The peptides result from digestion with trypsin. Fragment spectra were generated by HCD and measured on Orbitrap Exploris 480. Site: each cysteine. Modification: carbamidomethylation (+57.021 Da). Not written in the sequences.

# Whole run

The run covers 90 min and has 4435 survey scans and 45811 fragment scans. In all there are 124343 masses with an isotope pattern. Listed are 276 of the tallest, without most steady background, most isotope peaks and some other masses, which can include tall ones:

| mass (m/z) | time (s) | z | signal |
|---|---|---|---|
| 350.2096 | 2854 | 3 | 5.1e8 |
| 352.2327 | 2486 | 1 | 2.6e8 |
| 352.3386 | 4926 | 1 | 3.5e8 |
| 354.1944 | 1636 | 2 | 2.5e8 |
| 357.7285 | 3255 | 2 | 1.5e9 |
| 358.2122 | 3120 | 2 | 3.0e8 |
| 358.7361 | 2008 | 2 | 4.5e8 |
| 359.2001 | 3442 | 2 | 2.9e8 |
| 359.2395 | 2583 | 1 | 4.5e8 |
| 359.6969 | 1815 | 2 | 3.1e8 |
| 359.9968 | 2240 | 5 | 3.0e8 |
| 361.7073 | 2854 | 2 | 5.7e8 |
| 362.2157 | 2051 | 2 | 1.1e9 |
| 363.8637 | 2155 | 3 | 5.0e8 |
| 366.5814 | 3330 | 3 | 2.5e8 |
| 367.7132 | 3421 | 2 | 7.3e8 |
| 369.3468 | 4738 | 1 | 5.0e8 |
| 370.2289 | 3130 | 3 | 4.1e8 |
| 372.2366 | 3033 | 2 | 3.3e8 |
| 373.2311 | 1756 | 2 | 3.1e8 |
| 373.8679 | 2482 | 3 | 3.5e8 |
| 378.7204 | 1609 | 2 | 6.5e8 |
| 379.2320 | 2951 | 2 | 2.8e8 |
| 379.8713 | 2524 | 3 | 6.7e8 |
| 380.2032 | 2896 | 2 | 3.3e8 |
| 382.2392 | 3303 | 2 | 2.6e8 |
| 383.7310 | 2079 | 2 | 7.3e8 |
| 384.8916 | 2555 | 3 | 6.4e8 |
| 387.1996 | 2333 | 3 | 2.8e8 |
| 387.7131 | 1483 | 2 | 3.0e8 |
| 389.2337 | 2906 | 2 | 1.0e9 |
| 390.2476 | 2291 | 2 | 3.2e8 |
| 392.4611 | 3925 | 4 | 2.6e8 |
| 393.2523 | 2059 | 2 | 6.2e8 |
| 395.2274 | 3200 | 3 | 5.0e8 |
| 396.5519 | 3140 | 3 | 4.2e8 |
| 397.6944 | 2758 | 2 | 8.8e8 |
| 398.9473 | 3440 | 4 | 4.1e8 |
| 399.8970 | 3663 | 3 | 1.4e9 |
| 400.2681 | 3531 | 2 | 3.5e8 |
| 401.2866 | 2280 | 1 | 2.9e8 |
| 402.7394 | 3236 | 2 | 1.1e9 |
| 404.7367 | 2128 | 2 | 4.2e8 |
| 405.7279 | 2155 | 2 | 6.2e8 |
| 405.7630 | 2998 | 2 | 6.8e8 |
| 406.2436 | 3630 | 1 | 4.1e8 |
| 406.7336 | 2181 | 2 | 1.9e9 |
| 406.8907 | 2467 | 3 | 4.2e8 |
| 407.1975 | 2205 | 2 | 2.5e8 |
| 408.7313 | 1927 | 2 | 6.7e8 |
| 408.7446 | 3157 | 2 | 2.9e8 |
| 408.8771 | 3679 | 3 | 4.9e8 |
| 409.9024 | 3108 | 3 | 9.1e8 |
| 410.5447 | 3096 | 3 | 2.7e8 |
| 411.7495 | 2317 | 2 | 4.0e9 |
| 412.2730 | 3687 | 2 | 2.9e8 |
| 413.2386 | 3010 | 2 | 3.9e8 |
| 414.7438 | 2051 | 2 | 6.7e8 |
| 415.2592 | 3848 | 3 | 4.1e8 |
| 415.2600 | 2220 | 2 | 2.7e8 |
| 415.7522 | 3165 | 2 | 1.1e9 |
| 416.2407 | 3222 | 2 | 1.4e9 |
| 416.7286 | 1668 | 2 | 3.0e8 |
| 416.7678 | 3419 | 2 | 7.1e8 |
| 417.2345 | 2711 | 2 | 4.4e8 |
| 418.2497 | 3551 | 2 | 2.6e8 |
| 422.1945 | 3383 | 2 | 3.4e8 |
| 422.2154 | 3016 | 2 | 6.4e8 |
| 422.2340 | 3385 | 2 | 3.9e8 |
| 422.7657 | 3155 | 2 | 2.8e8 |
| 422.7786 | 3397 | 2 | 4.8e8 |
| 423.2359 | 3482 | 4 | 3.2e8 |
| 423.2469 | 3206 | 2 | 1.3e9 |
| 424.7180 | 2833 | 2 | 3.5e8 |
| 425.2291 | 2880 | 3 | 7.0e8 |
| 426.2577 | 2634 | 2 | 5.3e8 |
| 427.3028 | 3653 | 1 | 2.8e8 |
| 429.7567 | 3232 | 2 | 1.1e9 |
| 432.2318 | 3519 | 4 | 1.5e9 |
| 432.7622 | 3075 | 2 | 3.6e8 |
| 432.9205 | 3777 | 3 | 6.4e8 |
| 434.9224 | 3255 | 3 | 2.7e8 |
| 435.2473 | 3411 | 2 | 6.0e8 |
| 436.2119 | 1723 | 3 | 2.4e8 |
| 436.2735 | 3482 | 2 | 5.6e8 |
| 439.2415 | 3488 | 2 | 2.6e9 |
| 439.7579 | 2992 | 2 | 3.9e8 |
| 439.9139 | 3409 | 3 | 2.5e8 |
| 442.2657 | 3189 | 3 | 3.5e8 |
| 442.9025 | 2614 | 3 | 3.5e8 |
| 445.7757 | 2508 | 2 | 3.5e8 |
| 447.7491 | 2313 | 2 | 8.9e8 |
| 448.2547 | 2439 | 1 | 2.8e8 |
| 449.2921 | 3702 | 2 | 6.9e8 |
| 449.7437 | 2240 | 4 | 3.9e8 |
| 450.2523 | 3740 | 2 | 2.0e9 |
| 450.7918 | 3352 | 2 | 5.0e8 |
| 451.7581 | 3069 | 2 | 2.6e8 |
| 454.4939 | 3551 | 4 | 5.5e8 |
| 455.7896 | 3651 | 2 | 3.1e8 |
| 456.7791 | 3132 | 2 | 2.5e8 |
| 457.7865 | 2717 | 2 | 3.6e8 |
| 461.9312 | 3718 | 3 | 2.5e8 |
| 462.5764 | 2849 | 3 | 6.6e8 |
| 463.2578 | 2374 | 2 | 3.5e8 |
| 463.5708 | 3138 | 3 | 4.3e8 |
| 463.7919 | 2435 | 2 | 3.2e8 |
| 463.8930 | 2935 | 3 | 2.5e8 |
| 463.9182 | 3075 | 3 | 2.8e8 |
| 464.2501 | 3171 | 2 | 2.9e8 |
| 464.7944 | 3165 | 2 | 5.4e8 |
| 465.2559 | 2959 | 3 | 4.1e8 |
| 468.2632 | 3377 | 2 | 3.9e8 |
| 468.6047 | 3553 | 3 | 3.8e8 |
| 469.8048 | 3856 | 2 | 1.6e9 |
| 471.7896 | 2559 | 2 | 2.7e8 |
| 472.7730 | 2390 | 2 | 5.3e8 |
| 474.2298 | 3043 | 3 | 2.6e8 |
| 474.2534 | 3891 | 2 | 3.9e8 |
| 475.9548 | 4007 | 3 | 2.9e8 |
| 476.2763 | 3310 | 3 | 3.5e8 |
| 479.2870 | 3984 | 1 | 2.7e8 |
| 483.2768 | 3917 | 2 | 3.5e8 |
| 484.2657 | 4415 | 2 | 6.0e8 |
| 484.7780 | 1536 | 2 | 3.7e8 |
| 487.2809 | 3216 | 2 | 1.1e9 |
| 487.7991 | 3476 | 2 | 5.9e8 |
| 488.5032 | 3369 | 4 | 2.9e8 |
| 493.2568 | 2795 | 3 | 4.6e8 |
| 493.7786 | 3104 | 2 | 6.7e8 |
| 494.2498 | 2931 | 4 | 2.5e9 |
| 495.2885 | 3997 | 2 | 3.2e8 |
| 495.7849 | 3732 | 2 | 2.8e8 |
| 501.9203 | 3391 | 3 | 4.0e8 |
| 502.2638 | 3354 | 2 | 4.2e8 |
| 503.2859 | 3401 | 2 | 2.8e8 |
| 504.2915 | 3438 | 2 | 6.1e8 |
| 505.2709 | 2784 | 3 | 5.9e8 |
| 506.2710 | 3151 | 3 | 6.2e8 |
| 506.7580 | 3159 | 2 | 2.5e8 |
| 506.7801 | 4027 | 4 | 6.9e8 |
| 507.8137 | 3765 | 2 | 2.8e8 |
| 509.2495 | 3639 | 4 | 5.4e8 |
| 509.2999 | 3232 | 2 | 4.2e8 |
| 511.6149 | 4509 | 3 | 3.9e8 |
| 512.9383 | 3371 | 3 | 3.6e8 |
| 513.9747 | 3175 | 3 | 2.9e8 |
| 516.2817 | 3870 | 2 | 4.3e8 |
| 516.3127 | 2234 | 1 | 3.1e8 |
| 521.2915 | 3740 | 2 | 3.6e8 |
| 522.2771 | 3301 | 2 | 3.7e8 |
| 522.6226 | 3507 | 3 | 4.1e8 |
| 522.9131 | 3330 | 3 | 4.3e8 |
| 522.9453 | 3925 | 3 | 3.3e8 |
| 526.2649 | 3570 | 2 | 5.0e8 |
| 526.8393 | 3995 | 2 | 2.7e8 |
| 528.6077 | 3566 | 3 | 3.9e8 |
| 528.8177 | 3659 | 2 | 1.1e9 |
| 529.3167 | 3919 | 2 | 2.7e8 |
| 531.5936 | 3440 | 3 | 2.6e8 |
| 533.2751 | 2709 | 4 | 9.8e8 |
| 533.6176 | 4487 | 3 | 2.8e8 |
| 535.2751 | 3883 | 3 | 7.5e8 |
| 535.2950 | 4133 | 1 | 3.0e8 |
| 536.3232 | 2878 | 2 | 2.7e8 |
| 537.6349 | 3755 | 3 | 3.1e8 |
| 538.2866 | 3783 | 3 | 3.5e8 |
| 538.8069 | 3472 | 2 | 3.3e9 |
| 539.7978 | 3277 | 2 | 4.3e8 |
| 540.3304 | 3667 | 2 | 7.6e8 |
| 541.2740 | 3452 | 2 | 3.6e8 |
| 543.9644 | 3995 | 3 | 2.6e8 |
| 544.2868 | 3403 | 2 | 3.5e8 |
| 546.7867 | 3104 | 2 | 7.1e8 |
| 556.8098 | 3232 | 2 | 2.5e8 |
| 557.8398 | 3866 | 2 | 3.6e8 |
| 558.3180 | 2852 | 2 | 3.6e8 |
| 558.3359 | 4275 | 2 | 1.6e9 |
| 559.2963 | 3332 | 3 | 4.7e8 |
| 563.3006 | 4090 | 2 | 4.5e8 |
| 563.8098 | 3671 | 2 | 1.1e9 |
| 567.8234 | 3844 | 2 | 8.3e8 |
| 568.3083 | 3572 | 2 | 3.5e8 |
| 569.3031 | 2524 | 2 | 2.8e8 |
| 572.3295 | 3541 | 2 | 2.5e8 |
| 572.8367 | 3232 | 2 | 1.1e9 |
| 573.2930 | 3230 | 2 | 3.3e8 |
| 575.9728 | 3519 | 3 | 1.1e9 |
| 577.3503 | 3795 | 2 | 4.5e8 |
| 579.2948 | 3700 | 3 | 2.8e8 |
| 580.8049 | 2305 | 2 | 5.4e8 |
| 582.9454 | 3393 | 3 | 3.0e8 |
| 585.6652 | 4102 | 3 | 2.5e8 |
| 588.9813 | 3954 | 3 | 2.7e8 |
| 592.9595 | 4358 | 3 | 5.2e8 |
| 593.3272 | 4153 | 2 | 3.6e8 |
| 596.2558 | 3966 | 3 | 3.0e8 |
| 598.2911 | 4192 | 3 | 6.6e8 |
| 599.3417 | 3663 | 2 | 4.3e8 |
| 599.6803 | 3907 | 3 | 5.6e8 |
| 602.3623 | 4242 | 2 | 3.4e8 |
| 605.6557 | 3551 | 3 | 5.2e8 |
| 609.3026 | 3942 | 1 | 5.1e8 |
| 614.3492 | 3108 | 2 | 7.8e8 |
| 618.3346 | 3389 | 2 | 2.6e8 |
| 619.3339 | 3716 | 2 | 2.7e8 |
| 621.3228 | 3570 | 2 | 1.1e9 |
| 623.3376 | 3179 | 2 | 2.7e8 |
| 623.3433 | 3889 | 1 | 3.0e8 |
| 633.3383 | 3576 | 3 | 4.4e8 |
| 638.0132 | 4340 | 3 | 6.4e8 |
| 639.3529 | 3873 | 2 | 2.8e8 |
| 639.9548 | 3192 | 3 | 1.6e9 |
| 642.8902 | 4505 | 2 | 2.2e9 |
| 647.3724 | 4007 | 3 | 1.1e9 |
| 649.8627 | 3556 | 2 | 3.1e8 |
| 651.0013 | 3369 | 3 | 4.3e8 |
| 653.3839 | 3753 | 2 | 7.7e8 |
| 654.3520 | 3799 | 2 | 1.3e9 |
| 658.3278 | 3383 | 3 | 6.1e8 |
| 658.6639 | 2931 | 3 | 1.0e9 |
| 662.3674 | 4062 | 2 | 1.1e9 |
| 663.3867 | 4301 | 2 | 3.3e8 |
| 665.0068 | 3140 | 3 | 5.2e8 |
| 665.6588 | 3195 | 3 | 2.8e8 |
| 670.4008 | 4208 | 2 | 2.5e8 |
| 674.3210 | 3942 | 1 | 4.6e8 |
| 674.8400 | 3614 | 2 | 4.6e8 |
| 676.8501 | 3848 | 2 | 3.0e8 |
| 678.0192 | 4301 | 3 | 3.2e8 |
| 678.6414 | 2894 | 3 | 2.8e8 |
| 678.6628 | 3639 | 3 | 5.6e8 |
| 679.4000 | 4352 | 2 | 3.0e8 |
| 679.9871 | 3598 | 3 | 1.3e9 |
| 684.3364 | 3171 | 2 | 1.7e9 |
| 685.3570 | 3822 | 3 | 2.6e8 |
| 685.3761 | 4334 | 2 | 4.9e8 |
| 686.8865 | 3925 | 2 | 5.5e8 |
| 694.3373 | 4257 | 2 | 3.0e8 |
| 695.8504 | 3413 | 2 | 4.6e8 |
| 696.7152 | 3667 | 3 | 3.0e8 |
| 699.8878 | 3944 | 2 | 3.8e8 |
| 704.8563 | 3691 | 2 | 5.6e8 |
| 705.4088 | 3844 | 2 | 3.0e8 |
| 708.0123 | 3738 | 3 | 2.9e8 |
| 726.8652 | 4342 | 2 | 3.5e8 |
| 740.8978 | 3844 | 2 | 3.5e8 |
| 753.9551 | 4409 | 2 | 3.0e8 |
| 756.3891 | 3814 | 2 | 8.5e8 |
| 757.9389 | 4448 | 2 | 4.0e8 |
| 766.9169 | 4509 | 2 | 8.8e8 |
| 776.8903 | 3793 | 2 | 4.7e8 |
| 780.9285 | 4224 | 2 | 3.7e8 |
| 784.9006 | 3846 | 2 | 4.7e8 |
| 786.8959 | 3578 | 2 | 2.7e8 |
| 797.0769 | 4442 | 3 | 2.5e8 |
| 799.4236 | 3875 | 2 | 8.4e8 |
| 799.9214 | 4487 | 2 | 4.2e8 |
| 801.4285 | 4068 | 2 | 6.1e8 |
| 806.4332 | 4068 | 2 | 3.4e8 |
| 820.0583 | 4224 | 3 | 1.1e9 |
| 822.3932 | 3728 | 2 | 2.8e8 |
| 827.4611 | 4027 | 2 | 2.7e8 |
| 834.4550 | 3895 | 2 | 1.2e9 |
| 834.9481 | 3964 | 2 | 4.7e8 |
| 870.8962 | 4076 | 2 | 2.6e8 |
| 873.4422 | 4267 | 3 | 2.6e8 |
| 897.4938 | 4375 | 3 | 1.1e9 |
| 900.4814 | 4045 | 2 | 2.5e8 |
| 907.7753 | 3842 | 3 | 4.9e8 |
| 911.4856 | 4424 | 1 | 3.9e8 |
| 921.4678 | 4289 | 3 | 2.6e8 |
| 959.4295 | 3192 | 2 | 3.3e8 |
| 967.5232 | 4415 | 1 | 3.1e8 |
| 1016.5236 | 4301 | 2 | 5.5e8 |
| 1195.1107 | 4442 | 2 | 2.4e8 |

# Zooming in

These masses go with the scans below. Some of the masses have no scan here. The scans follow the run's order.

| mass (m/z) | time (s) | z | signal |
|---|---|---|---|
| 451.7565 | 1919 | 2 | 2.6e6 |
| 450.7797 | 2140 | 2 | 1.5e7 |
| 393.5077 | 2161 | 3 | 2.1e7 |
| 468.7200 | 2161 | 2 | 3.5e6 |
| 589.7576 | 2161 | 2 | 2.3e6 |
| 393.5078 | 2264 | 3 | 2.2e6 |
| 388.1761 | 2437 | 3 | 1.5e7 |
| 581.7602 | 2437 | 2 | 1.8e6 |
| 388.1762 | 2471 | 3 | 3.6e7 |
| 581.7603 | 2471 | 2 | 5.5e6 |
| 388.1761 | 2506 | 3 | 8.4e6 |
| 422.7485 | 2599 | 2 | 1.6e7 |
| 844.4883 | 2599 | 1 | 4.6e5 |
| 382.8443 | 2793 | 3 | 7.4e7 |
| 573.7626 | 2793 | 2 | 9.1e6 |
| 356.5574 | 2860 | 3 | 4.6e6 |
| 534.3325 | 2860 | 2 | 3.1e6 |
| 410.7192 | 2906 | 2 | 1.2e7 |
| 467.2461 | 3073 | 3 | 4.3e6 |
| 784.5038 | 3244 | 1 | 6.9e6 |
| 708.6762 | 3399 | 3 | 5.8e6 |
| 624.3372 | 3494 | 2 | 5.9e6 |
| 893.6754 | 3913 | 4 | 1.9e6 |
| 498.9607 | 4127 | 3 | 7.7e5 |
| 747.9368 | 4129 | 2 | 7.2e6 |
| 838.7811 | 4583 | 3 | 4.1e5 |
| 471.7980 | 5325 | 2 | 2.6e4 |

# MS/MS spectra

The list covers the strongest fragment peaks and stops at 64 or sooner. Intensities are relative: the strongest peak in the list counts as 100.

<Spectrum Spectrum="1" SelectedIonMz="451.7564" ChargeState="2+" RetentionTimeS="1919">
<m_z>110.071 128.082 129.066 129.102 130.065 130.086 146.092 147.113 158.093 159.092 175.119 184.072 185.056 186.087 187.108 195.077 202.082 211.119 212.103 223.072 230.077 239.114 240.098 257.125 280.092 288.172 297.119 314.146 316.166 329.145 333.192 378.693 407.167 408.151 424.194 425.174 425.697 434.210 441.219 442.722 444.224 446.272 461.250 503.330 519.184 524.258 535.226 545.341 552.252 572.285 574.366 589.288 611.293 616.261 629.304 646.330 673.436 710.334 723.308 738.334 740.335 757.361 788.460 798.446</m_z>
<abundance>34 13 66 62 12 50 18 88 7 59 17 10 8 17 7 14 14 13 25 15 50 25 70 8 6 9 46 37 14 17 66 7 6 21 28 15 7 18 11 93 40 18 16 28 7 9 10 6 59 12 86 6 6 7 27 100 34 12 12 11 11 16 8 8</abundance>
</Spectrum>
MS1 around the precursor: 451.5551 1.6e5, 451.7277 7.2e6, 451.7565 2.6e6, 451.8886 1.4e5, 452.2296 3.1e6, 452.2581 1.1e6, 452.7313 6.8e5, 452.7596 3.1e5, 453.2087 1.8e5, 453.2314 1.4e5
Marked peaks:
- y1-H2O, 129.10
- y1-NH3, 130.09
- y1, 147.11
- a2, 202.08
- b2, 230.08
- b3, 329.15
- y4, 503.33
- y5, 574.37
- y6, 673.44
- y7, 788.46
ID: NDVASIRK - almost certain

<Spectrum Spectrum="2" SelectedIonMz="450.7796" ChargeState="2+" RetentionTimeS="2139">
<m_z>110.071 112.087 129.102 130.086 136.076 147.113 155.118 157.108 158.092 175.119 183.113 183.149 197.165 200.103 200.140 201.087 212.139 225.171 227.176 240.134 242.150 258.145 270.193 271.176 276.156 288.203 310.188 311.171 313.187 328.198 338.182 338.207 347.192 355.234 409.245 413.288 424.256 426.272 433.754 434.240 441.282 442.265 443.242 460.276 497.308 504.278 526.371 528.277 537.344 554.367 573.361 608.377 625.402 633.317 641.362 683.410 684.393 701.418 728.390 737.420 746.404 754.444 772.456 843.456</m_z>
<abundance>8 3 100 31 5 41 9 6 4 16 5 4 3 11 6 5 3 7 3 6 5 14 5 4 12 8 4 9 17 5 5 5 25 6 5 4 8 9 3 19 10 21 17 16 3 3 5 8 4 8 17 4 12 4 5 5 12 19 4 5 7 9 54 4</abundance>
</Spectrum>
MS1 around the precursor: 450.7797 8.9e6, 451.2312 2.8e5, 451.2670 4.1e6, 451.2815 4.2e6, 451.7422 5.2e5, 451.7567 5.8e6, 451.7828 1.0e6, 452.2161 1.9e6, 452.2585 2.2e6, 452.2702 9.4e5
Marked peaks:
- y1-H2O, 129.10
- y1-NH3, 130.09
- y1, 147.11
- b2-NH3, 183.11
- AQ internal, 200.10
- b2, 200.14
- AE internal, 201.09
- b4-H2O++, 212.14
- LL internal, 227.18
- QL internal, 242.15
- y2-H2O, 258.15
- y2, 276.16
- b3-H2O, 310.19
- b3-NH3, 311.17
- AQL internal, 313.19
- b3, 328.20
- y3, 347.19
- QLL internal, 355.23
- a4, 413.29
- b4-NH3, 424.26
- AQLL internal, 426.27
- b4, 441.28
- precursor-NH3++, 442.27
- y4, 460.28
- a5, 526.37
- b5-NH3, 537.34
- b5, 554.37
- y5, 573.36
- b6-NH3, 608.38
- b6, 625.40
- y6-H2O, 683.41
- y6-NH3, 684.39
- y6, 701.42
- b7-NH3, 737.42
- b7, 754.44
- y7, 772.46
ID: KAQLLAEK - almost certain
Probable second peptide in the scan: RIEELSR, charge 2, m/z 451.76; its peaks: y1 175.12, b2 270.19, y4 504.28, b4 528.28, y5 633.32, b5 641.36, b6 728.39, y6 746.40

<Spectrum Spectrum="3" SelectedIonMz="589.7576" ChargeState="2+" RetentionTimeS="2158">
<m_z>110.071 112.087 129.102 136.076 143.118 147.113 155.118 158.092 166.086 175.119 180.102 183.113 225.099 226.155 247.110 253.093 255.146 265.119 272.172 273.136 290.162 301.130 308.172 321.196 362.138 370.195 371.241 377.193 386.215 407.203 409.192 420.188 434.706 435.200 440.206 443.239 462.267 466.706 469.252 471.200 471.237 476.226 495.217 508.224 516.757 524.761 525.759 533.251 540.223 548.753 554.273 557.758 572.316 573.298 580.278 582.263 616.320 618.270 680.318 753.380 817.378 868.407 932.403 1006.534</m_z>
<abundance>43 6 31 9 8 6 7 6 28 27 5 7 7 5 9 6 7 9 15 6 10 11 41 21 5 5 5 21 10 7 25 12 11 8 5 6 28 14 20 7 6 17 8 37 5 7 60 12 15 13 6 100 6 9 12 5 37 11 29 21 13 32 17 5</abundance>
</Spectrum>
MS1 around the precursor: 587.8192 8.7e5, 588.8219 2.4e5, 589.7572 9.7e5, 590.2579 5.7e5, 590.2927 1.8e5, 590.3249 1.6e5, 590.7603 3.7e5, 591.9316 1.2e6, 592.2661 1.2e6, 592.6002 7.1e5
Marked peaks:
- immonium H, 110.07
- immonium R-NH3, 112.09
- y1-NH3, 158.09
- y1, 175.12
- b2-CH4SO, 183.11
- b2, 247.11
- y2-NH3, 255.15
- y2, 272.17
- b3, 362.14
- y6-CH4SO++, 377.19
- y3, 386.22
- y6++, 409.19
- y7-CH4SO++, 434.71
- b4-CH4SO, 435.20
- y7++, 466.71
- y4-CH4SO, 469.25
- y8-CH4SO++, 508.22
- y4, 533.25
- y8++, 540.22
- precursor-CH4SO++, 557.76
- b5-CH4SO, 582.26
- y5-CH4SO, 616.32
- y5, 680.32
- y6-CH4SO, 753.38
- y6, 817.38
- y7-CH4SO, 868.41
- y7, 932.40
ID: VM(+15.99)DHFM(+15.99)NPR - almost certain

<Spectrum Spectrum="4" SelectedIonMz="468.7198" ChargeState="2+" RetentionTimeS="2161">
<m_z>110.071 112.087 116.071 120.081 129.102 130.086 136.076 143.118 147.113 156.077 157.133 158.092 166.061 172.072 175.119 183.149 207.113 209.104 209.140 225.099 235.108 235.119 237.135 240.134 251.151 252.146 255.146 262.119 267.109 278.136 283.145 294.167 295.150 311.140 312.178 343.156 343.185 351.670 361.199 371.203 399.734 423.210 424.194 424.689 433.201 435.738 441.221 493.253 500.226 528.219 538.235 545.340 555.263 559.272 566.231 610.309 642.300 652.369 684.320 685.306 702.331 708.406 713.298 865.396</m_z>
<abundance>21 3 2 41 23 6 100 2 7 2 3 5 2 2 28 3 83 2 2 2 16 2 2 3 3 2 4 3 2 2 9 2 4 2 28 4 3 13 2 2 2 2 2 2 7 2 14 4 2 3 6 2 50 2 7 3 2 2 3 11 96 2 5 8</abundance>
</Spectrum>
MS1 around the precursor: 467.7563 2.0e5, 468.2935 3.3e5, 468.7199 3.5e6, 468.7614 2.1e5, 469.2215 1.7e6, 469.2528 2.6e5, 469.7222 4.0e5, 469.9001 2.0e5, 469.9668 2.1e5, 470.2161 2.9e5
Marked peaks:
- immonium H, 110.07
- immonium R-NH3, 112.09
- immonium F, 120.08
- immonium Y, 136.08
- y1-NH3, 158.09
- y1, 175.12
- a2, 207.11
- b2, 235.11
- FN internal, 262.12
- EH internal, 267.11
- y4++, 278.14
- YF-CO internal, 283.15
- y2-H2O, 294.17
- y2-NH3, 295.15
- YF internal, 311.14
- y2, 312.18
- y5-NH3++, 343.16
- y5++, 351.67
- y3-H2O, 423.21
- y3-NH3, 424.19
- y6-NH3++, 424.69
- y6++, 433.20
- y3, 441.22
- FNEH internal, 528.22
- y4-NH3, 538.24
- y4, 555.26
- y5-H2O, 684.32
- y5-NH3, 685.31
- y5, 702.33
- y6, 865.40
ID: AYFNEHR - almost certain

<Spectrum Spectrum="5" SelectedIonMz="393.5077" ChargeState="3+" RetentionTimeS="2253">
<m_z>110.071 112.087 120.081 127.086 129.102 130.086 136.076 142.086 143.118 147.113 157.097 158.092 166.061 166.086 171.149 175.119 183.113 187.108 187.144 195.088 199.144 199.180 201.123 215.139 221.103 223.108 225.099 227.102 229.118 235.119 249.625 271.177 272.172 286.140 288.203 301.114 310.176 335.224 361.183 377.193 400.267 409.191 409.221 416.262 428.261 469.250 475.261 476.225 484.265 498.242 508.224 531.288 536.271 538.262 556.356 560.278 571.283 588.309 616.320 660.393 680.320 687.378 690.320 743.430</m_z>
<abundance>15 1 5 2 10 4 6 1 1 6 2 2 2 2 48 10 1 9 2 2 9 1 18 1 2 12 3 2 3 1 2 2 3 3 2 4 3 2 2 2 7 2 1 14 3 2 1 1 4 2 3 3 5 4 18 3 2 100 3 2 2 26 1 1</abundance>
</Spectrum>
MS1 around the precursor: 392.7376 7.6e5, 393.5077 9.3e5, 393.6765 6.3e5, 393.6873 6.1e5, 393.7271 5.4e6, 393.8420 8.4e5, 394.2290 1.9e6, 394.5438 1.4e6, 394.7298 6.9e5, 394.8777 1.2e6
Same neutral mass as scan 3, in a different charge state, but 2 min later. Recurring here: that scan's y1, y2, y5 and y6++.
Marked peaks:
- immonium H, 110.07
- immonium R-NH3, 112.09
- immonium F, 120.08
- y1-NH3, 158.09
- y1, 175.12
- b2-CH4SO, 183.11
- y2, 272.17
- y6-CH4SO++, 377.19
- y6++, 409.19
- y4-CH4SO, 469.25
- y5-CH4SO, 616.32
- y5, 680.32
ID: VM(+15.99)DHFM(+15.99)NPR - highly likely

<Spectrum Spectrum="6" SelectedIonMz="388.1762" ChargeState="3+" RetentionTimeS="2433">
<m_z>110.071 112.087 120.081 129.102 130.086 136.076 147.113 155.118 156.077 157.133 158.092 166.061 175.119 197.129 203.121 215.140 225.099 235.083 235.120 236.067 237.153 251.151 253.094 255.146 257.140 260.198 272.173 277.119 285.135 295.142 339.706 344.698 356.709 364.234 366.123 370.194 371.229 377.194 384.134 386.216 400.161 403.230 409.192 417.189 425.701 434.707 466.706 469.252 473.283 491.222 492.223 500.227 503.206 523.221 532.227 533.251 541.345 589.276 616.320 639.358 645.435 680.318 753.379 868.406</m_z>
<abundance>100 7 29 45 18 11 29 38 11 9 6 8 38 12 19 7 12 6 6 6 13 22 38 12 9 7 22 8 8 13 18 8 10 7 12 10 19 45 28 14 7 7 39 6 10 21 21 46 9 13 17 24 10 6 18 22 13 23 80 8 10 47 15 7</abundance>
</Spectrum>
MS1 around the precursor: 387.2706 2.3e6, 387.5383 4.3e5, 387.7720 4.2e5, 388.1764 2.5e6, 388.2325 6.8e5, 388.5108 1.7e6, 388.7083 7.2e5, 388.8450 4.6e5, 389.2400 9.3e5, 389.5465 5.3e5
Against scan 3, this peptide measures about 15.99 Da lighter. Shared peaks include that scan's y1, y2, y3, y4, y5, y6++ and y7++. Shifted by that mass, divided by the ion's charge: scan 3's y8++ to 532.23.
Marked peaks:
- immonium H, 110.07
- immonium R-NH3, 112.09
- immonium F, 120.08
- y1-NH3, 158.09
- y1, 175.12
- a2, 203.12
- y2-NH3, 255.15
- y2, 272.17
- y6-CH4SO++, 377.19
- MDH internal, 384.13
- y3, 386.22
- DHF internal, 400.16
- y6++, 409.19
- y7-CH4SO++, 434.71
- y7++, 466.71
- y4-CH4SO, 469.25
- y8-CH4SO++, 500.23
- y8-H2O++, 523.22
- y8++, 532.23
- y4, 533.25
- y5-CH4SO, 616.32
- y5, 680.32
- y6-CH4SO, 753.38
- y7-CH4SO, 868.41
ID: VMDHFM(+15.99)NPR - almost certain

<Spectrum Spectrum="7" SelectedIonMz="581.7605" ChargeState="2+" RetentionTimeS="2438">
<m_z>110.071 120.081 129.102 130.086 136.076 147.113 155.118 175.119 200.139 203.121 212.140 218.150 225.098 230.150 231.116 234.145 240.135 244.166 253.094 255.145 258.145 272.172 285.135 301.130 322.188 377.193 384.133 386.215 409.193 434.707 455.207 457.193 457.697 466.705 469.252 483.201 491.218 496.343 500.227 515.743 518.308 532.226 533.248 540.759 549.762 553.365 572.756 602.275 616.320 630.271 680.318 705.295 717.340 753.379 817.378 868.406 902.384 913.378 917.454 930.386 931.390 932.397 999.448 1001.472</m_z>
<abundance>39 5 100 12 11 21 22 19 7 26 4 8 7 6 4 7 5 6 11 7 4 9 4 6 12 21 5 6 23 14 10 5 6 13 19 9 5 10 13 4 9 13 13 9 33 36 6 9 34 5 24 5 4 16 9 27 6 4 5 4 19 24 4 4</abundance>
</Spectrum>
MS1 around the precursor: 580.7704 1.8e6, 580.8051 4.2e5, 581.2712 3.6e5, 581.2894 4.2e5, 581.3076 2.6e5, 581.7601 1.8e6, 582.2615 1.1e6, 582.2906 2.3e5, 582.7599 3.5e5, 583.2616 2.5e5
The same neutral mass as scan 6, in a different charge state and at about the same time. The peaks in common include that scan's y1, y2, y3, y4, y5, y6++, y7++ and y8++.
Marked peaks:
- immonium H, 110.07
- immonium F, 120.08
- y1, 175.12
- a2, 203.12
- b2, 231.12
- y2-NH3, 255.15
- y2, 272.17
- y6-CH4SO++, 377.19
- MDH internal, 384.13
- y3, 386.22
- y6++, 409.19
- y7-CH4SO++, 434.71
- a4, 455.21
- y7-H2O++, 457.70
- y7++, 466.71
- y4-CH4SO, 469.25
- b4, 483.20
- y8-CH4SO++, 500.23
- y8++, 532.23
- y4, 533.25
- precursor-CH4SO++, 549.76
- precursor-H2O++, 572.76
- a5, 602.28
- y5-CH4SO, 616.32
- b5, 630.27
- y5, 680.32
- y6-CH4SO, 753.38
- y6, 817.38
- y7-CH4SO, 868.41
- y7, 932.40
- y8-CH4SO, 999.45
ID: VMDHFM(+15.99)NPR - almost certain

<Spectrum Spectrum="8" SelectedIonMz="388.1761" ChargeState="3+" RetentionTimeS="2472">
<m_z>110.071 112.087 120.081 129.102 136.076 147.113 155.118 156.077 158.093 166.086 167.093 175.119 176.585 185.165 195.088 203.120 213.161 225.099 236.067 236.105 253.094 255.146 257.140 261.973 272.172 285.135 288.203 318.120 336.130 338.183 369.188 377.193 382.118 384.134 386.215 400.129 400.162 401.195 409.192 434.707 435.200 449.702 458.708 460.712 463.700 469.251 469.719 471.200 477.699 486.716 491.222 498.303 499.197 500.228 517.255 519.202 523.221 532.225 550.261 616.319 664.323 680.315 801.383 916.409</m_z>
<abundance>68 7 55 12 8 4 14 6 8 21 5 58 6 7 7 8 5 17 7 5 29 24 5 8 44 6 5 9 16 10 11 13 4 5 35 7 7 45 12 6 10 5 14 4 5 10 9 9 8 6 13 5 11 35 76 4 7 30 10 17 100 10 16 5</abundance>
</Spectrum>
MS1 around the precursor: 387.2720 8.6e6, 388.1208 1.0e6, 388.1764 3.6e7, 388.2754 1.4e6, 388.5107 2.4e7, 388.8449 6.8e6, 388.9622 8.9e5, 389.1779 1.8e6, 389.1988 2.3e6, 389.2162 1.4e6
Same neutral mass as scan 7, at another charge. A modification may sit on another residue here, which would move the fragments between the two sites. Shared peaks include that scan's y1, y2, y3 and y8++.
Marked peaks:
- immonium H, 110.07
- immonium R-NH3, 112.09
- immonium F, 120.08
- y1-NH3, 158.09
- y1, 175.12
- DH-CO internal, 225.10
- DH internal, 253.09
- y2-NH3, 255.15
- HF-CO internal, 257.14
- y2, 272.17
- HF internal, 285.14
- y3-NH3, 369.19
- y3, 386.22
- M(+15.99)DH internal, 400.13
- DHF internal, 400.16
- y6++, 401.20
- b4-CH4SO, 435.20
- y7-H2O++, 449.70
- y7++, 458.71
- a4, 471.20
- b4, 499.20
- y4-NH3, 500.23
- y4, 517.26
- y8-H2O++, 523.22
- y8++, 532.23
- y5, 664.32
- y6, 801.38
- y7, 916.41
ID: VM(+15.99)DHFMNPR - almost certain

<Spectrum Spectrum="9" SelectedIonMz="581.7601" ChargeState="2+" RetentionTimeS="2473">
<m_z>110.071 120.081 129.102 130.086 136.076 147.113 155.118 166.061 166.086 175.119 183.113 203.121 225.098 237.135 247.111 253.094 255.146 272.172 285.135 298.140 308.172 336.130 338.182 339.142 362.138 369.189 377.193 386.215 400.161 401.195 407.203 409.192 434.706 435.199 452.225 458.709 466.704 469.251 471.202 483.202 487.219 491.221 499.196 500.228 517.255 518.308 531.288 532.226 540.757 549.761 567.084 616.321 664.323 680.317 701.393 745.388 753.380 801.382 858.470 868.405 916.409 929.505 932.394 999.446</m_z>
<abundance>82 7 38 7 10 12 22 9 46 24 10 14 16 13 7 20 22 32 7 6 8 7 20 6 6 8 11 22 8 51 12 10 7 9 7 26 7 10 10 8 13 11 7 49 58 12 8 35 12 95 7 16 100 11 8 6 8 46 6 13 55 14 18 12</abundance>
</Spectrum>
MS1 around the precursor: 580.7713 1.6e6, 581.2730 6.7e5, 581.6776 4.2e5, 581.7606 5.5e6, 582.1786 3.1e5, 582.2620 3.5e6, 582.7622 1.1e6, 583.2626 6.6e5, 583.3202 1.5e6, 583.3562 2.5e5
Same precursor as scan 7. A modification may sit on another residue here, which would move the fragments between the two sites. The peaks in common include scan 7's y1, y2, y3 and y8++.
Marked peaks:
- immonium H, 110.07
- immonium F, 120.08
- y1, 175.12
- b2-CH4SO, 183.11
- DH-CO internal, 225.10
- b2, 247.11
- DH internal, 253.09
- y2-NH3, 255.15
- y2, 272.17
- HF internal, 285.14
- b3-CH4SO, 298.14
- b3, 362.14
- y3-NH3, 369.19
- y3, 386.22
- DHF internal, 400.16
- y6++, 401.20
- b4-CH4SO, 435.20
- y7++, 458.71
- a4, 471.20
- b4, 499.20
- y4-NH3, 500.23
- y4, 517.26
- y8++, 532.23
- precursor-CH4SO++, 549.76
- y5, 664.32
- y6, 801.38
- y7, 916.41
- y8-CH4SO, 999.45
ID: VM(+15.99)DHFMNPR - almost certain

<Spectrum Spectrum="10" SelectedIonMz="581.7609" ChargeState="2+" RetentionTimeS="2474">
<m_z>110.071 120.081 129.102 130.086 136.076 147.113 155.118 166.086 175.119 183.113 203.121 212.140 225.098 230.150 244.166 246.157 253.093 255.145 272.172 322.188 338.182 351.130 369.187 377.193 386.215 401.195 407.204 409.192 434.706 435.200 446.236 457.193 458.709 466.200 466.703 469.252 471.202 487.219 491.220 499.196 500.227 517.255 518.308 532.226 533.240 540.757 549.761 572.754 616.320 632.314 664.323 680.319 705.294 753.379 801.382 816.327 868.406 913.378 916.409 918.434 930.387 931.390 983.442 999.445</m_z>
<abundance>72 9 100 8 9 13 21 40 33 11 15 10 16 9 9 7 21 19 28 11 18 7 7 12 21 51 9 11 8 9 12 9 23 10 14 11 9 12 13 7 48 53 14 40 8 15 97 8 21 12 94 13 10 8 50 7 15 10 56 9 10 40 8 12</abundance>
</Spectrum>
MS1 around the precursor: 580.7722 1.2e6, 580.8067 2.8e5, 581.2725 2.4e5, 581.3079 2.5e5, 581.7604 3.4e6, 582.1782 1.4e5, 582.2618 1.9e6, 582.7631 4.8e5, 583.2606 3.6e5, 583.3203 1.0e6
Same neutral mass as scan 6, at another charge. A modification may sit on another residue here, which would move the fragments between the two sites. Shared peaks include scan 6's y1, y2, y3 and y8++.
Marked peaks:
- immonium H, 110.07
- immonium F, 120.08
- y1, 175.12
- b2-CH4SO, 183.11
- DH-CO internal, 225.10
- DH internal, 253.09
- y2-NH3, 255.15
- y2, 272.17
- y3-NH3, 369.19
- y3, 386.22
- y6++, 401.20
- b4-CH4SO, 435.20
- y7++, 458.71
- a4, 471.20
- b4, 499.20
- y4-NH3, 500.23
- y4, 517.26
- y8++, 532.23
- precursor-CH4SO++, 549.76
- precursor-H2O++, 572.75
- y5, 664.32
- y6, 801.38
- y7, 916.41
- y8-CH4SO, 999.45
ID: VM(+15.99)DHFMNPR - almost certain

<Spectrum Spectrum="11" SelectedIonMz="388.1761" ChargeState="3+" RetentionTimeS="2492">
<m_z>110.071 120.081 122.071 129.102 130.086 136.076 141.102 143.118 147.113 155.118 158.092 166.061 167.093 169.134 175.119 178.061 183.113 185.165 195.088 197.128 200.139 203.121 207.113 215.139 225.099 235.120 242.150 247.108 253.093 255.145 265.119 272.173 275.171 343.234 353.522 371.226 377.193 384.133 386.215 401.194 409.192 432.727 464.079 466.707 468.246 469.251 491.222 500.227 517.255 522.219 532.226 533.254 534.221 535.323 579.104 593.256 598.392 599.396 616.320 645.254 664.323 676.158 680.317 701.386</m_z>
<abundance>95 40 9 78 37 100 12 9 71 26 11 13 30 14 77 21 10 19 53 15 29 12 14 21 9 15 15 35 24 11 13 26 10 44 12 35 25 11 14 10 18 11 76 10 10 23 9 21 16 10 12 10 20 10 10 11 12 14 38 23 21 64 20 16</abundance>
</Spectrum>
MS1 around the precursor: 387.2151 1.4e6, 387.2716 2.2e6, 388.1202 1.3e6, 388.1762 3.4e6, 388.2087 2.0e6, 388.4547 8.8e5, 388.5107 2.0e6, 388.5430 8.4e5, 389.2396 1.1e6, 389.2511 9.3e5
Same precursor as scan 8 and at about the same time. A modification may sit on another residue here, which would move the fragments between the two sites. Shared peaks include that scan's y1, y2, y3 and y8++.
Marked peaks:
- immonium H, 110.07
- immonium F, 120.08
- y1-NH3, 158.09
- y1, 175.12
- a2, 203.12
- y2-NH3, 255.15
- y2, 272.17
- y6-CH4SO++, 377.19
- MDH internal, 384.13
- y3, 386.22
- y6++, 409.19
- y7++, 466.71
- y4-CH4SO, 469.25
- y8-CH4SO++, 500.23
- y8++, 532.23
- y4, 533.25
- y5-CH4SO, 616.32
- y5, 680.32
ID: VMDHFM(+15.99)NPR - about even; else VM(+15.99)DHFMNPR - about even
Same sequence; the site is what is uncertain.

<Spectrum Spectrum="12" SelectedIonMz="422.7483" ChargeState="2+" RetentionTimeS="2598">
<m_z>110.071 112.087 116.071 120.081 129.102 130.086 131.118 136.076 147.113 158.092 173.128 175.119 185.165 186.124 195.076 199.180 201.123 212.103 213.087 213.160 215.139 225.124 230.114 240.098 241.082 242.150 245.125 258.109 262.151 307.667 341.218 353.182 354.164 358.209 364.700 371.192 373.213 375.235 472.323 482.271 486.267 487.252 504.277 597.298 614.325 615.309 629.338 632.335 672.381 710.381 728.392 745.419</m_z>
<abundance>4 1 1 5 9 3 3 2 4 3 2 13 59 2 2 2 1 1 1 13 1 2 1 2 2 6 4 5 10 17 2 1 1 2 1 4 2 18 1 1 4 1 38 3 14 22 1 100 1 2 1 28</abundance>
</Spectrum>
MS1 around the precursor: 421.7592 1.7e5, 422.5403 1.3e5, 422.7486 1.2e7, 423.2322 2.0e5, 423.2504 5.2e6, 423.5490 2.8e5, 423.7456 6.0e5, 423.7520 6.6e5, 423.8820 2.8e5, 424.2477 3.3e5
Marked peaks:
- immonium R-NH3, 112.09
- y1-NH3, 158.09
- LS-CO internal, 173.13
- y1, 175.12
- a2, 185.17
- LS internal, 201.12
- b2, 213.16
- QE-CO internal, 230.11
- QE-H2O internal, 240.10
- LQ internal, 242.15
- y2-NH3, 245.13
- QE internal, 258.11
- y2, 262.15
- y5-H2O++, 307.67
- b3, 341.22
- LQE-H2O internal, 353.18
- y3-NH3, 358.21
- y6-NH3++, 364.70
- LQE internal, 371.19
- y6++, 373.21
- y3, 375.24
- y4-H2O, 486.27
- y4-NH3, 487.25
- y4, 504.28
- y5-H2O, 614.33
- y5-NH3, 615.31
- y5, 632.34
- y6-NH3, 728.39
- y6, 745.42
ID: VLQELSR - highly likely

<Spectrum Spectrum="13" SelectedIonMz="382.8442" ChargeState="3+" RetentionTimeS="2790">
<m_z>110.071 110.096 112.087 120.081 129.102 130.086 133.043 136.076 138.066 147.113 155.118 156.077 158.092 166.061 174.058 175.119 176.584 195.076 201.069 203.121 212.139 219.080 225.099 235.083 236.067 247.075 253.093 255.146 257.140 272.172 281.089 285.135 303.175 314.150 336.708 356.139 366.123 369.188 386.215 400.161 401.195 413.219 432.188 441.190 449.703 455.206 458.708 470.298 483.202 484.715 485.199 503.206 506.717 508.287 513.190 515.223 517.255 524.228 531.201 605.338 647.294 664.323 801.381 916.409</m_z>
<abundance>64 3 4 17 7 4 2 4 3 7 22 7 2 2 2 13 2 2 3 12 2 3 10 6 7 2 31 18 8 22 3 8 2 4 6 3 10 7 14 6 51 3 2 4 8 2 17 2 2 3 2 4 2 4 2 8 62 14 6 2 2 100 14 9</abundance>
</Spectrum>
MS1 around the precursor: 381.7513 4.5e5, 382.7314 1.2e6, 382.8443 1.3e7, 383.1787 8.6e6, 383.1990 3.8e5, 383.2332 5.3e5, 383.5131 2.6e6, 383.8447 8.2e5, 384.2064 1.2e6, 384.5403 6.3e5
Compared with scan 9, this peptide measures about 15.99 Da lighter. Recurring here: scan 9's y2, y3, y4, y5, y6, y6++, y7 and y7++. Shifted by that mass, divided by the ion's charge: that scan's b4 to 483.20, y8++ to 524.23.
Marked peaks:
- immonium H, 110.07
- immonium R-NH3, 112.09
- immonium F, 120.08
- y1-NH3, 158.09
- y1, 175.12
- a2, 203.12
- MD-CO internal, 219.08
- DH-CO internal, 225.10
- MD internal, 247.08
- DH internal, 253.09
- y2-NH3, 255.15
- HF-CO internal, 257.14
- y2, 272.17
- HF internal, 285.14
- y3-NH3, 369.19
- y3, 386.22
- DHF internal, 400.16
- y6++, 401.20
- y7-H2O++, 449.70
- a4, 455.21
- y7++, 458.71
- b4, 483.20
- y8-H2O++, 515.22
- y4, 517.26
- y8++, 524.23
- MDHF internal, 531.20
- y5-NH3, 647.29
- y5, 664.32
- y6, 801.38
- y7, 916.41
ID: VMDHFMNPR - almost certain

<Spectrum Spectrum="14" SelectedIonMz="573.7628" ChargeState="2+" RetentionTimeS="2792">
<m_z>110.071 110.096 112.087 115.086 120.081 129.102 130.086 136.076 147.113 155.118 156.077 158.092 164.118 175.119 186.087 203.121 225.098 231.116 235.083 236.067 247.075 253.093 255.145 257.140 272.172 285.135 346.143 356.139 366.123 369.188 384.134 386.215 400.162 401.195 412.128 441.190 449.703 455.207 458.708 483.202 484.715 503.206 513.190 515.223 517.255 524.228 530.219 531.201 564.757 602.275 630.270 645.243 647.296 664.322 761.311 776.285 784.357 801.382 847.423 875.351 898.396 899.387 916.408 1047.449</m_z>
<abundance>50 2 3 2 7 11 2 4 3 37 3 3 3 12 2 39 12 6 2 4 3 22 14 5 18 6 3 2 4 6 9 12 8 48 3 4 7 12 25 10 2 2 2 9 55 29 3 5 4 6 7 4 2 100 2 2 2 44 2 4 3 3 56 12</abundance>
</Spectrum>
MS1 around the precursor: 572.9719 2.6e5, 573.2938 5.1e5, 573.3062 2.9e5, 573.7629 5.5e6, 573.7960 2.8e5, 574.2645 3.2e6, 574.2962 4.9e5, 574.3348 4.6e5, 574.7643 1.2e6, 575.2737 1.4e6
The same neutral mass as scan 13, at another charge and at about the same time. Shared peaks include scan 13's y3, y4, y5, y6, y6++, y7, y7++ and y8++.
Marked peaks:
- immonium H, 110.07
- immonium R-NH3, 112.09
- immonium F, 120.08
- y1-NH3, 158.09
- y1, 175.12
- a2, 203.12
- DH-CO internal, 225.10
- b2, 231.12
- MD internal, 247.08
- DH internal, 253.09
- y2-NH3, 255.15
- HF-CO internal, 257.14
- y2, 272.17
- HF internal, 285.14
- b3, 346.14
- y3-NH3, 369.19
- MDH internal, 384.13
- y3, 386.22
- DHF internal, 400.16
- y6++, 401.20
- y7-H2O++, 449.70
- a4, 455.21
- y7++, 458.71
- b4, 483.20
- y8-H2O++, 515.22
- y4, 517.26
- y8++, 524.23
- HFMN internal, 530.22
- MDHF internal, 531.20
- precursor-H2O++, 564.76
- a5, 602.28
- b5, 630.27
- y5-NH3, 647.30
- y5, 664.32
- b6, 761.31
- y6-NH3, 784.36
- y6, 801.38
- b7, 875.35
- y7-H2O, 898.40
- y7-NH3, 899.39
- y7, 916.41
- y8, 1047.45
ID: VMDHFMNPR - almost certain

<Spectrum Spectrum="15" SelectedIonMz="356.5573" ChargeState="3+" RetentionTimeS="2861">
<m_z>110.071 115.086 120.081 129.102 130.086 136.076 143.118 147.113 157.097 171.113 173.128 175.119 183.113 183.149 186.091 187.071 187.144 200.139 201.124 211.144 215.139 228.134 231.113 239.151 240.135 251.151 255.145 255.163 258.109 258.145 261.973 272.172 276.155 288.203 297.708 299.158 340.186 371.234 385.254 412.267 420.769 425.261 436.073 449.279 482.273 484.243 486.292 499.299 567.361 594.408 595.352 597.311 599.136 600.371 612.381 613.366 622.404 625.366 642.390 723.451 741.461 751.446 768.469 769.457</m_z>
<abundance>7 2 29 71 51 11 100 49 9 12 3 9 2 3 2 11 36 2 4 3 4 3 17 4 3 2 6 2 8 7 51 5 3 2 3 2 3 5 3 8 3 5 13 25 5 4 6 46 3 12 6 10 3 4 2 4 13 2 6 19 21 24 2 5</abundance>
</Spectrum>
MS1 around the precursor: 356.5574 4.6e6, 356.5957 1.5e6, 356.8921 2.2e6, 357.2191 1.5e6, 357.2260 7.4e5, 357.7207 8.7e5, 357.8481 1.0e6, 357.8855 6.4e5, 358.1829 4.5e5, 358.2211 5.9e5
Marked peaks:
- y1-H2O, 129.10
- y1-NH3, 130.09
- a2, 143.12
- y1, 147.11
- b2, 171.11
- a3, 200.14
- b3, 228.13
- y2-H2O, 258.15
- y2, 276.16
- PLE internal, 340.19
- y6++, 371.23
- GVVR internal, 412.27
- y7++, 420.77
- y8++, 449.28
- y4, 486.29
- y5-NH3, 625.37
- y5, 642.39
- y6-H2O, 723.45
- y6, 741.46
ID: GIGVVRPLEK - almost certain

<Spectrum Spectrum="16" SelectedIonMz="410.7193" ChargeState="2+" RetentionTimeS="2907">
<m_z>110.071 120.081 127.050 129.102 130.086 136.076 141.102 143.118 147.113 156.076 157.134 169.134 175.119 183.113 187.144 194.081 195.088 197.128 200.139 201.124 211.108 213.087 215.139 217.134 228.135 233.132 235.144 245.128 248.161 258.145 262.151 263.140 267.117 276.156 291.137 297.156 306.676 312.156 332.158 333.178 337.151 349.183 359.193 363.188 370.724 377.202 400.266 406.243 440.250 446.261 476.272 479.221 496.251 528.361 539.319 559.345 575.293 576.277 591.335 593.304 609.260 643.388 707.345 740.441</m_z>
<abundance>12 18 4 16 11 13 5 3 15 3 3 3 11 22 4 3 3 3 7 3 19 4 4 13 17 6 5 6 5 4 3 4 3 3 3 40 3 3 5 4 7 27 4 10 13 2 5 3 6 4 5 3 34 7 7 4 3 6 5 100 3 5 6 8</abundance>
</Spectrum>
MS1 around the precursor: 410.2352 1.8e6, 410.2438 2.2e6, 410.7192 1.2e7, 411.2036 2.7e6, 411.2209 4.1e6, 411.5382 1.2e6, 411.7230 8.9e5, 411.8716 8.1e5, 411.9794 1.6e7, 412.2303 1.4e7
Marked peaks:
- immonium F, 120.08
- y1, 175.12
- a2, 200.14
- b2-NH3, 211.11
- PF-CO internal, 217.13
- b2, 228.14
- PF internal, 245.13
- y2, 262.15
- y5++, 297.16
- y3-NH3, 332.16
- y3, 349.18
- y4-NH3, 479.22
- y4, 496.25
- y5-H2O, 575.29
- y5-NH3, 576.28
- y5, 593.30
- y6, 707.35
ID: LNPFSSR - highly likely
Probable second peptide in the scan: KPDVVVTIETK, charge 3, m/z 410.24; its peaks: y1 147.11, y2 248.16, y3 377.20, b4 440.25, b5 539.32, y5 591.34

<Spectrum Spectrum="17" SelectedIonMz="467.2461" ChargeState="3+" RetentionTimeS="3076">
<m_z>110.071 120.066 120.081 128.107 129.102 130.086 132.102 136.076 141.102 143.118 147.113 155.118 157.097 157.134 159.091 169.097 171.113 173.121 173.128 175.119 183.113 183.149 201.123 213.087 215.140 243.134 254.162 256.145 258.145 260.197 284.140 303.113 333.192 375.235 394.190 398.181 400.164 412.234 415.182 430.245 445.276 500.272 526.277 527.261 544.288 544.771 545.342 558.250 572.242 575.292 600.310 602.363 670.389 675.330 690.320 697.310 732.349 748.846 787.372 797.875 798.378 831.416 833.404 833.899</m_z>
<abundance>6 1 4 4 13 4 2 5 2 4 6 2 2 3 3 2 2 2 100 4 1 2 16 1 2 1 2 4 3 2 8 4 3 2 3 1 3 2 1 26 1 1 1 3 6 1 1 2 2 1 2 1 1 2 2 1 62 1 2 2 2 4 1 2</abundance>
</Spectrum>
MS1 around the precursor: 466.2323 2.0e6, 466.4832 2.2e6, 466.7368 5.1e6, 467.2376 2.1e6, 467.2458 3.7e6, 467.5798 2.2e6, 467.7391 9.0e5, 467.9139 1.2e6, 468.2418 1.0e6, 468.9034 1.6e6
Marked peaks:
- y1-H2O, 129.10
- y1-NH3, 130.09
- y1, 147.11
- immonium W, 159.09
- y2-NH3, 258.15
- y6++, 394.19
- b4, 500.27
- y4, 575.29
- y5, 690.32
- y6, 787.37
ID: LKEEIPDWNQK - highly likely
Probable second peptide in the scan: TVGMNPWK, charge 2, m/z 466.74; its peaks: b2 201.12, y2 333.19, y3 430.25, y4 544.29, y5 675.33, y6 732.35, y7 831.42

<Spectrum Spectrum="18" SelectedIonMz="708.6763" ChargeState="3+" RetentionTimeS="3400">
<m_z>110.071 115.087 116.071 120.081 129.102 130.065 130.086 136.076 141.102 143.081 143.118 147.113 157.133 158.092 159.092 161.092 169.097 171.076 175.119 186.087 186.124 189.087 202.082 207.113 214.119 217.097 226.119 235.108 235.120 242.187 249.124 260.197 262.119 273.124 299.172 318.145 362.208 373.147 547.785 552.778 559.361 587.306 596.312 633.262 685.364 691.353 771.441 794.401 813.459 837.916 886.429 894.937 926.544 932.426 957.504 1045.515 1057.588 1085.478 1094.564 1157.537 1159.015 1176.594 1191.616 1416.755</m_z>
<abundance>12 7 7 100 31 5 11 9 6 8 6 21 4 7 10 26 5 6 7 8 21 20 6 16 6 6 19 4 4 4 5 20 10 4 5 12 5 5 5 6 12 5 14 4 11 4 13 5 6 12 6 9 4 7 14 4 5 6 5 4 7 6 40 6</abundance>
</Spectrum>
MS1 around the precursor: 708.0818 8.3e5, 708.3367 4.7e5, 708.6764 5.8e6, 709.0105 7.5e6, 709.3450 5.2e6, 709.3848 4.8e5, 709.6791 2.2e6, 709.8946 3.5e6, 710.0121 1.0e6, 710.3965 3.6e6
Marked peaks:
- immonium H, 110.07
- immonium F, 120.08
- y1-H2O, 129.10
- y1-NH3, 130.09
- y1, 147.11
- immonium W, 159.09
- a2, 161.09
- b2-H2O, 171.08
- b2, 189.09
- NS internal, 202.08
- SF-CO internal, 207.11
- SF-H2O internal, 217.10
- PQ internal, 226.12
- SF internal, 235.11
- PH internal, 235.12
- y2-H2O, 242.19
- y2, 260.20
- FN internal, 262.12
- b3-H2O, 318.15
- NSGN internal, 373.15
- y9++, 547.79
- y4, 559.36
- y10-H2O++, 587.31
- y10++, 596.31
- PHGEPD internal, 633.26
- y6, 771.44
- y14++, 794.40
- y15++, 837.92
- y16-NH3++, 886.43
- y16++, 894.94
- y8, 957.50
- y9, 1094.56
- y10, 1191.62
ID: TSFNSGNPQPHGEPDWIIK - almost certain

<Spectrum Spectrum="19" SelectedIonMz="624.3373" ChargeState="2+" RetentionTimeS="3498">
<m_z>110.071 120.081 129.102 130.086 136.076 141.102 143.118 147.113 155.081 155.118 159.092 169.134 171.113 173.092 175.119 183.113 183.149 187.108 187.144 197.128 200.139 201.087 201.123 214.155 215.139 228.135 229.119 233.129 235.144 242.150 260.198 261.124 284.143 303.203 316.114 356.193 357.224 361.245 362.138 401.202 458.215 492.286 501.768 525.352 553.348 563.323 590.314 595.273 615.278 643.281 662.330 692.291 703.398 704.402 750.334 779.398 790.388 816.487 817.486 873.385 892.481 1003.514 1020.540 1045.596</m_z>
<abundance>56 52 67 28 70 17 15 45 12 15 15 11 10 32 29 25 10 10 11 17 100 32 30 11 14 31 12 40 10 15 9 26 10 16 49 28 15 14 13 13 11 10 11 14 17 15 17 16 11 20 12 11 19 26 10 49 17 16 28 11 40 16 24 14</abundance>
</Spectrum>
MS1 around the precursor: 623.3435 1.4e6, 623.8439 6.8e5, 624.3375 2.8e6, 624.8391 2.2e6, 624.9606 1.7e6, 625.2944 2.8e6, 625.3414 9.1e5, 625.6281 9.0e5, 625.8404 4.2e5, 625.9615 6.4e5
Marked peaks:
- y1-H2O, 129.10
- y1-NH3, 130.09
- y1, 147.11
- a2, 200.14
- b2, 228.14
- y2, 260.20
- b3, 356.19
- y3, 361.25
- ISEA internal, 401.20
- y4, 492.29
- y9-H2O++, 501.77
- y5, 563.32
- y7, 779.40
- y8, 892.48
- y9-NH3, 1003.51
- y9, 1020.54
ID: NLQISEAMTIK - almost certain
Probable second peptide in the scan: AEDILLTADGVK, charge 2, m/z 622.84; its peaks: b2 201.09, y3 303.20, b3 316.11, y6 590.31, y7 703.40, y8 816.49

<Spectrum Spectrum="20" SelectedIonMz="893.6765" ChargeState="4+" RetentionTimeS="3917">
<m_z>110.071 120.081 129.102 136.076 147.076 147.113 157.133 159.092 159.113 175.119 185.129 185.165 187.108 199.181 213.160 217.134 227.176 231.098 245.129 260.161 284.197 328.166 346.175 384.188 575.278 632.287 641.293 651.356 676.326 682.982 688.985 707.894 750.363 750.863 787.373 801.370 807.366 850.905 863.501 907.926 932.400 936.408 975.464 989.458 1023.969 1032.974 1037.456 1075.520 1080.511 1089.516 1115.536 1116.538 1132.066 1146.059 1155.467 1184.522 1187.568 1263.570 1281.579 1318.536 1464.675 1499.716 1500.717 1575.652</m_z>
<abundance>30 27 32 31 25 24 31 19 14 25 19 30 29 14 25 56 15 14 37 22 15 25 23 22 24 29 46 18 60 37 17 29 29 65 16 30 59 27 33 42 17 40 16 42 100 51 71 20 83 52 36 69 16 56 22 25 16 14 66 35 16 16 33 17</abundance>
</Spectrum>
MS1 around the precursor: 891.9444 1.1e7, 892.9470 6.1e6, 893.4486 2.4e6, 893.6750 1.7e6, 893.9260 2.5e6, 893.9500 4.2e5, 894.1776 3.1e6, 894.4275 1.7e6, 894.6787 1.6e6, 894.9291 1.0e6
Marked peaks:
- immonium H, 110.07
- immonium F, 120.08
- y1-H2O, 129.10
- immonium Y, 136.08
- y1, 147.11
- a2, 157.13
- b2, 185.13
- LL-CO internal, 199.18
- PF-CO internal, 217.13
- LL internal, 227.18
- TE internal, 231.10
- PF internal, 245.13
- PFT-H2O internal, 328.17
- PFT internal, 346.18
- y5, 575.28
- y11-H2O++, 632.29
- y11++, 641.29
- y6, 676.33
- b17+++, 688.99
- b13++, 801.37
- y7, 807.37
- b14++, 850.91
- b15++, 907.93
- y8, 936.41
- b16++, 989.46
- b17-H2O++, 1023.97
- b17++, 1032.97
- y9, 1037.46
- b18-H2O++, 1080.51
- b18++, 1089.52
- b19++, 1146.06
- y10, 1184.52
- y11-H2O, 1263.57
- y11, 1281.58
- b12, 1464.68
ID: AIEQYLHEHEVDHVNYSLLPFTEMTNDQAK - almost certain

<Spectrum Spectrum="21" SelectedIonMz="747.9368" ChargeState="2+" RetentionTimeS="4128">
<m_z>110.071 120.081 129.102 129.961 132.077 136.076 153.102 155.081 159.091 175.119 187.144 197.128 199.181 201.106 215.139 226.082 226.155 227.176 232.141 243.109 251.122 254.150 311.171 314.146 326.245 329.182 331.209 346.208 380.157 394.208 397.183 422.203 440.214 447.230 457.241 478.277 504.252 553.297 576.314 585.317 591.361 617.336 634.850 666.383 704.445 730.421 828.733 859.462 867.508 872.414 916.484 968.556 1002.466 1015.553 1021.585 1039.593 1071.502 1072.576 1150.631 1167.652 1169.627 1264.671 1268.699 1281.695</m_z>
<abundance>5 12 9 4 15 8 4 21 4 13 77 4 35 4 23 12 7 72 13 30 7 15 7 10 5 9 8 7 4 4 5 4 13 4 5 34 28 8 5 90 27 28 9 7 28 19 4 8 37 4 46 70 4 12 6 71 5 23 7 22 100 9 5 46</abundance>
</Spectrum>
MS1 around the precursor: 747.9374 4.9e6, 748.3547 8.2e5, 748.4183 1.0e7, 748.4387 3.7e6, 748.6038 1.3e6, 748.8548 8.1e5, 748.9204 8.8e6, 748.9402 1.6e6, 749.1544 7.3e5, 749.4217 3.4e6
Marked peaks:
- PG internal, 155.08
- y1, 175.12
- VP internal, 197.13
- a2, 199.18
- b2, 227.18
- VPG internal, 254.15
- PGVG internal, 311.17
- b3, 326.25
- PGVGE internal, 440.21
- y4, 447.23
- y5, 504.25
- PGVGEI internal, 553.30
- y12-H2O++, 576.31
- y12++, 585.32
- y6, 617.34
- y13++, 634.85
- y7, 730.42
- y8, 859.46
- y9, 916.48
- y10, 1015.55
- y11, 1072.58
- y12, 1169.63
- y13, 1268.70
ID: LLVPGVGEIIGGSQR - almost certain

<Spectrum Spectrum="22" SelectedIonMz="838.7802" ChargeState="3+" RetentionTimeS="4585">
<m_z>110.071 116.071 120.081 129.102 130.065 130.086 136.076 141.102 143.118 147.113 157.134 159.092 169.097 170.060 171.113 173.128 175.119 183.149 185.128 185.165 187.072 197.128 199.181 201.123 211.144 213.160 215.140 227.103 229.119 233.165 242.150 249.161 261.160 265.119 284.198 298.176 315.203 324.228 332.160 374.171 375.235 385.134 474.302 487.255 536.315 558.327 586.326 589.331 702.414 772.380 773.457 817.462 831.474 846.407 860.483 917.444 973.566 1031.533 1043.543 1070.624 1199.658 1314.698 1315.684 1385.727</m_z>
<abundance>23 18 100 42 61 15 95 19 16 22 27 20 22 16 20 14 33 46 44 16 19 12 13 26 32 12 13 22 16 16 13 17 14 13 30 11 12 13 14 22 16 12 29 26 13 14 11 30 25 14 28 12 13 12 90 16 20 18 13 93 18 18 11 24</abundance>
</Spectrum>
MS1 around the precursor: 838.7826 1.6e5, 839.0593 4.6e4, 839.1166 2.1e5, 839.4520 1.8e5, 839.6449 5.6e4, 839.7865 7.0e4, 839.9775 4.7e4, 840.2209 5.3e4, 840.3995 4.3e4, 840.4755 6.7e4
Marked peaks:
- immonium F, 120.08
- VA-CO internal, 143.12
- a2, 157.13
- VA internal, 171.11
- IS-CO internal, 173.13
- y1, 175.12
- PI-CO internal, 183.15
- b2, 185.13
- LV-CO internal, 185.17
- AD internal, 187.07
- IS internal, 201.12
- PI internal, 211.14
- LV internal, 213.16
- EP internal, 227.10
- LD internal, 229.12
- FI-CO internal, 233.17
- FI internal, 261.16
- b3, 284.20
- PIS internal, 298.18
- PEF internal, 374.17
- y3, 375.24
- y4, 474.30
- PEFI internal, 487.26
- PEFIV internal, 586.33
- y5, 589.33
- y6, 702.41
- y7, 773.46
- y8, 860.48
- b8, 917.44
- y9, 973.57
- y10, 1070.62
- y11, 1199.66
- y12, 1314.70
- y13, 1385.73
ID: ALVMEPEFIVADEPISALDVSIR - almost certain

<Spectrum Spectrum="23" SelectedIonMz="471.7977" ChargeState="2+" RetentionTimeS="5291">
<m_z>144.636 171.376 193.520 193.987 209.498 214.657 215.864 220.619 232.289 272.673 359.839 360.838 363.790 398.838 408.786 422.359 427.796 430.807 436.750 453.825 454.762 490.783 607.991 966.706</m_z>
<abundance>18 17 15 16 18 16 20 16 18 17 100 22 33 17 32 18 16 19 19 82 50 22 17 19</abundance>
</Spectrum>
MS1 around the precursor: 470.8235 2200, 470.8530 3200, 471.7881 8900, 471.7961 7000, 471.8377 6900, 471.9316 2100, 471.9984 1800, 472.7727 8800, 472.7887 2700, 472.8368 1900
Marked peaks: no ion series assigned
ID: unknown

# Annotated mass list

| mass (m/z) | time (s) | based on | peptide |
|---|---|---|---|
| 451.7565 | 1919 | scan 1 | NDVASIRK |
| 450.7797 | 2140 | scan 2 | KAQLLAEK |
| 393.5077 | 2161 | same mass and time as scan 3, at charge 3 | VM(+15.99)DHFM(+15.99)NPR |
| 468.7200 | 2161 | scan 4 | AYFNEHR |
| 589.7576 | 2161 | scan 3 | VM(+15.99)DHFM(+15.99)NPR |
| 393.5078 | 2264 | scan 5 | VM(+15.99)DHFM(+15.99)NPR |
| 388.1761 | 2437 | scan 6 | VMDHFM(+15.99)NPR |
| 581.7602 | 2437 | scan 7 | VMDHFM(+15.99)NPR |
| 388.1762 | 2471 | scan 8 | VM(+15.99)DHFMNPR |
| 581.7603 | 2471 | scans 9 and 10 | VM(+15.99)DHFMNPR |
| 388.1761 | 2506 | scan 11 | VMDHFM(+15.99)NPR (site uncertain) |
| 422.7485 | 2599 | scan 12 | VLQELSR |
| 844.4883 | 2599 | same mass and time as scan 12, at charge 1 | VLQELSR |
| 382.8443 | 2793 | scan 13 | VMDHFMNPR |
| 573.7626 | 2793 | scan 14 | VMDHFMNPR |
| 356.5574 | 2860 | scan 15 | GIGVVRPLEK |
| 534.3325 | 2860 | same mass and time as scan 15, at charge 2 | GIGVVRPLEK |
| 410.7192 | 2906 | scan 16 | LNPFSSR |
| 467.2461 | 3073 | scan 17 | LKEEIPDWNQK |
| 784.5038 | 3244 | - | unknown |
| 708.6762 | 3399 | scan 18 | TSFNSGNPQPHGEPDWIIK |
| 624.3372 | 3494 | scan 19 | NLQISEAMTIK |
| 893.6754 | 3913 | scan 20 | AIEQYLHEHEVDHVNYSLLPFTEMTNDQAK |
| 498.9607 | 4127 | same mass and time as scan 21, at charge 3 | LLVPGVGEIIGGSQR |
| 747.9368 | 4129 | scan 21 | LLVPGVGEIIGGSQR |
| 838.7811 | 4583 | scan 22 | ALVMEPEFIVADEPISALDVSIR |
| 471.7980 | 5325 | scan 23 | unknown |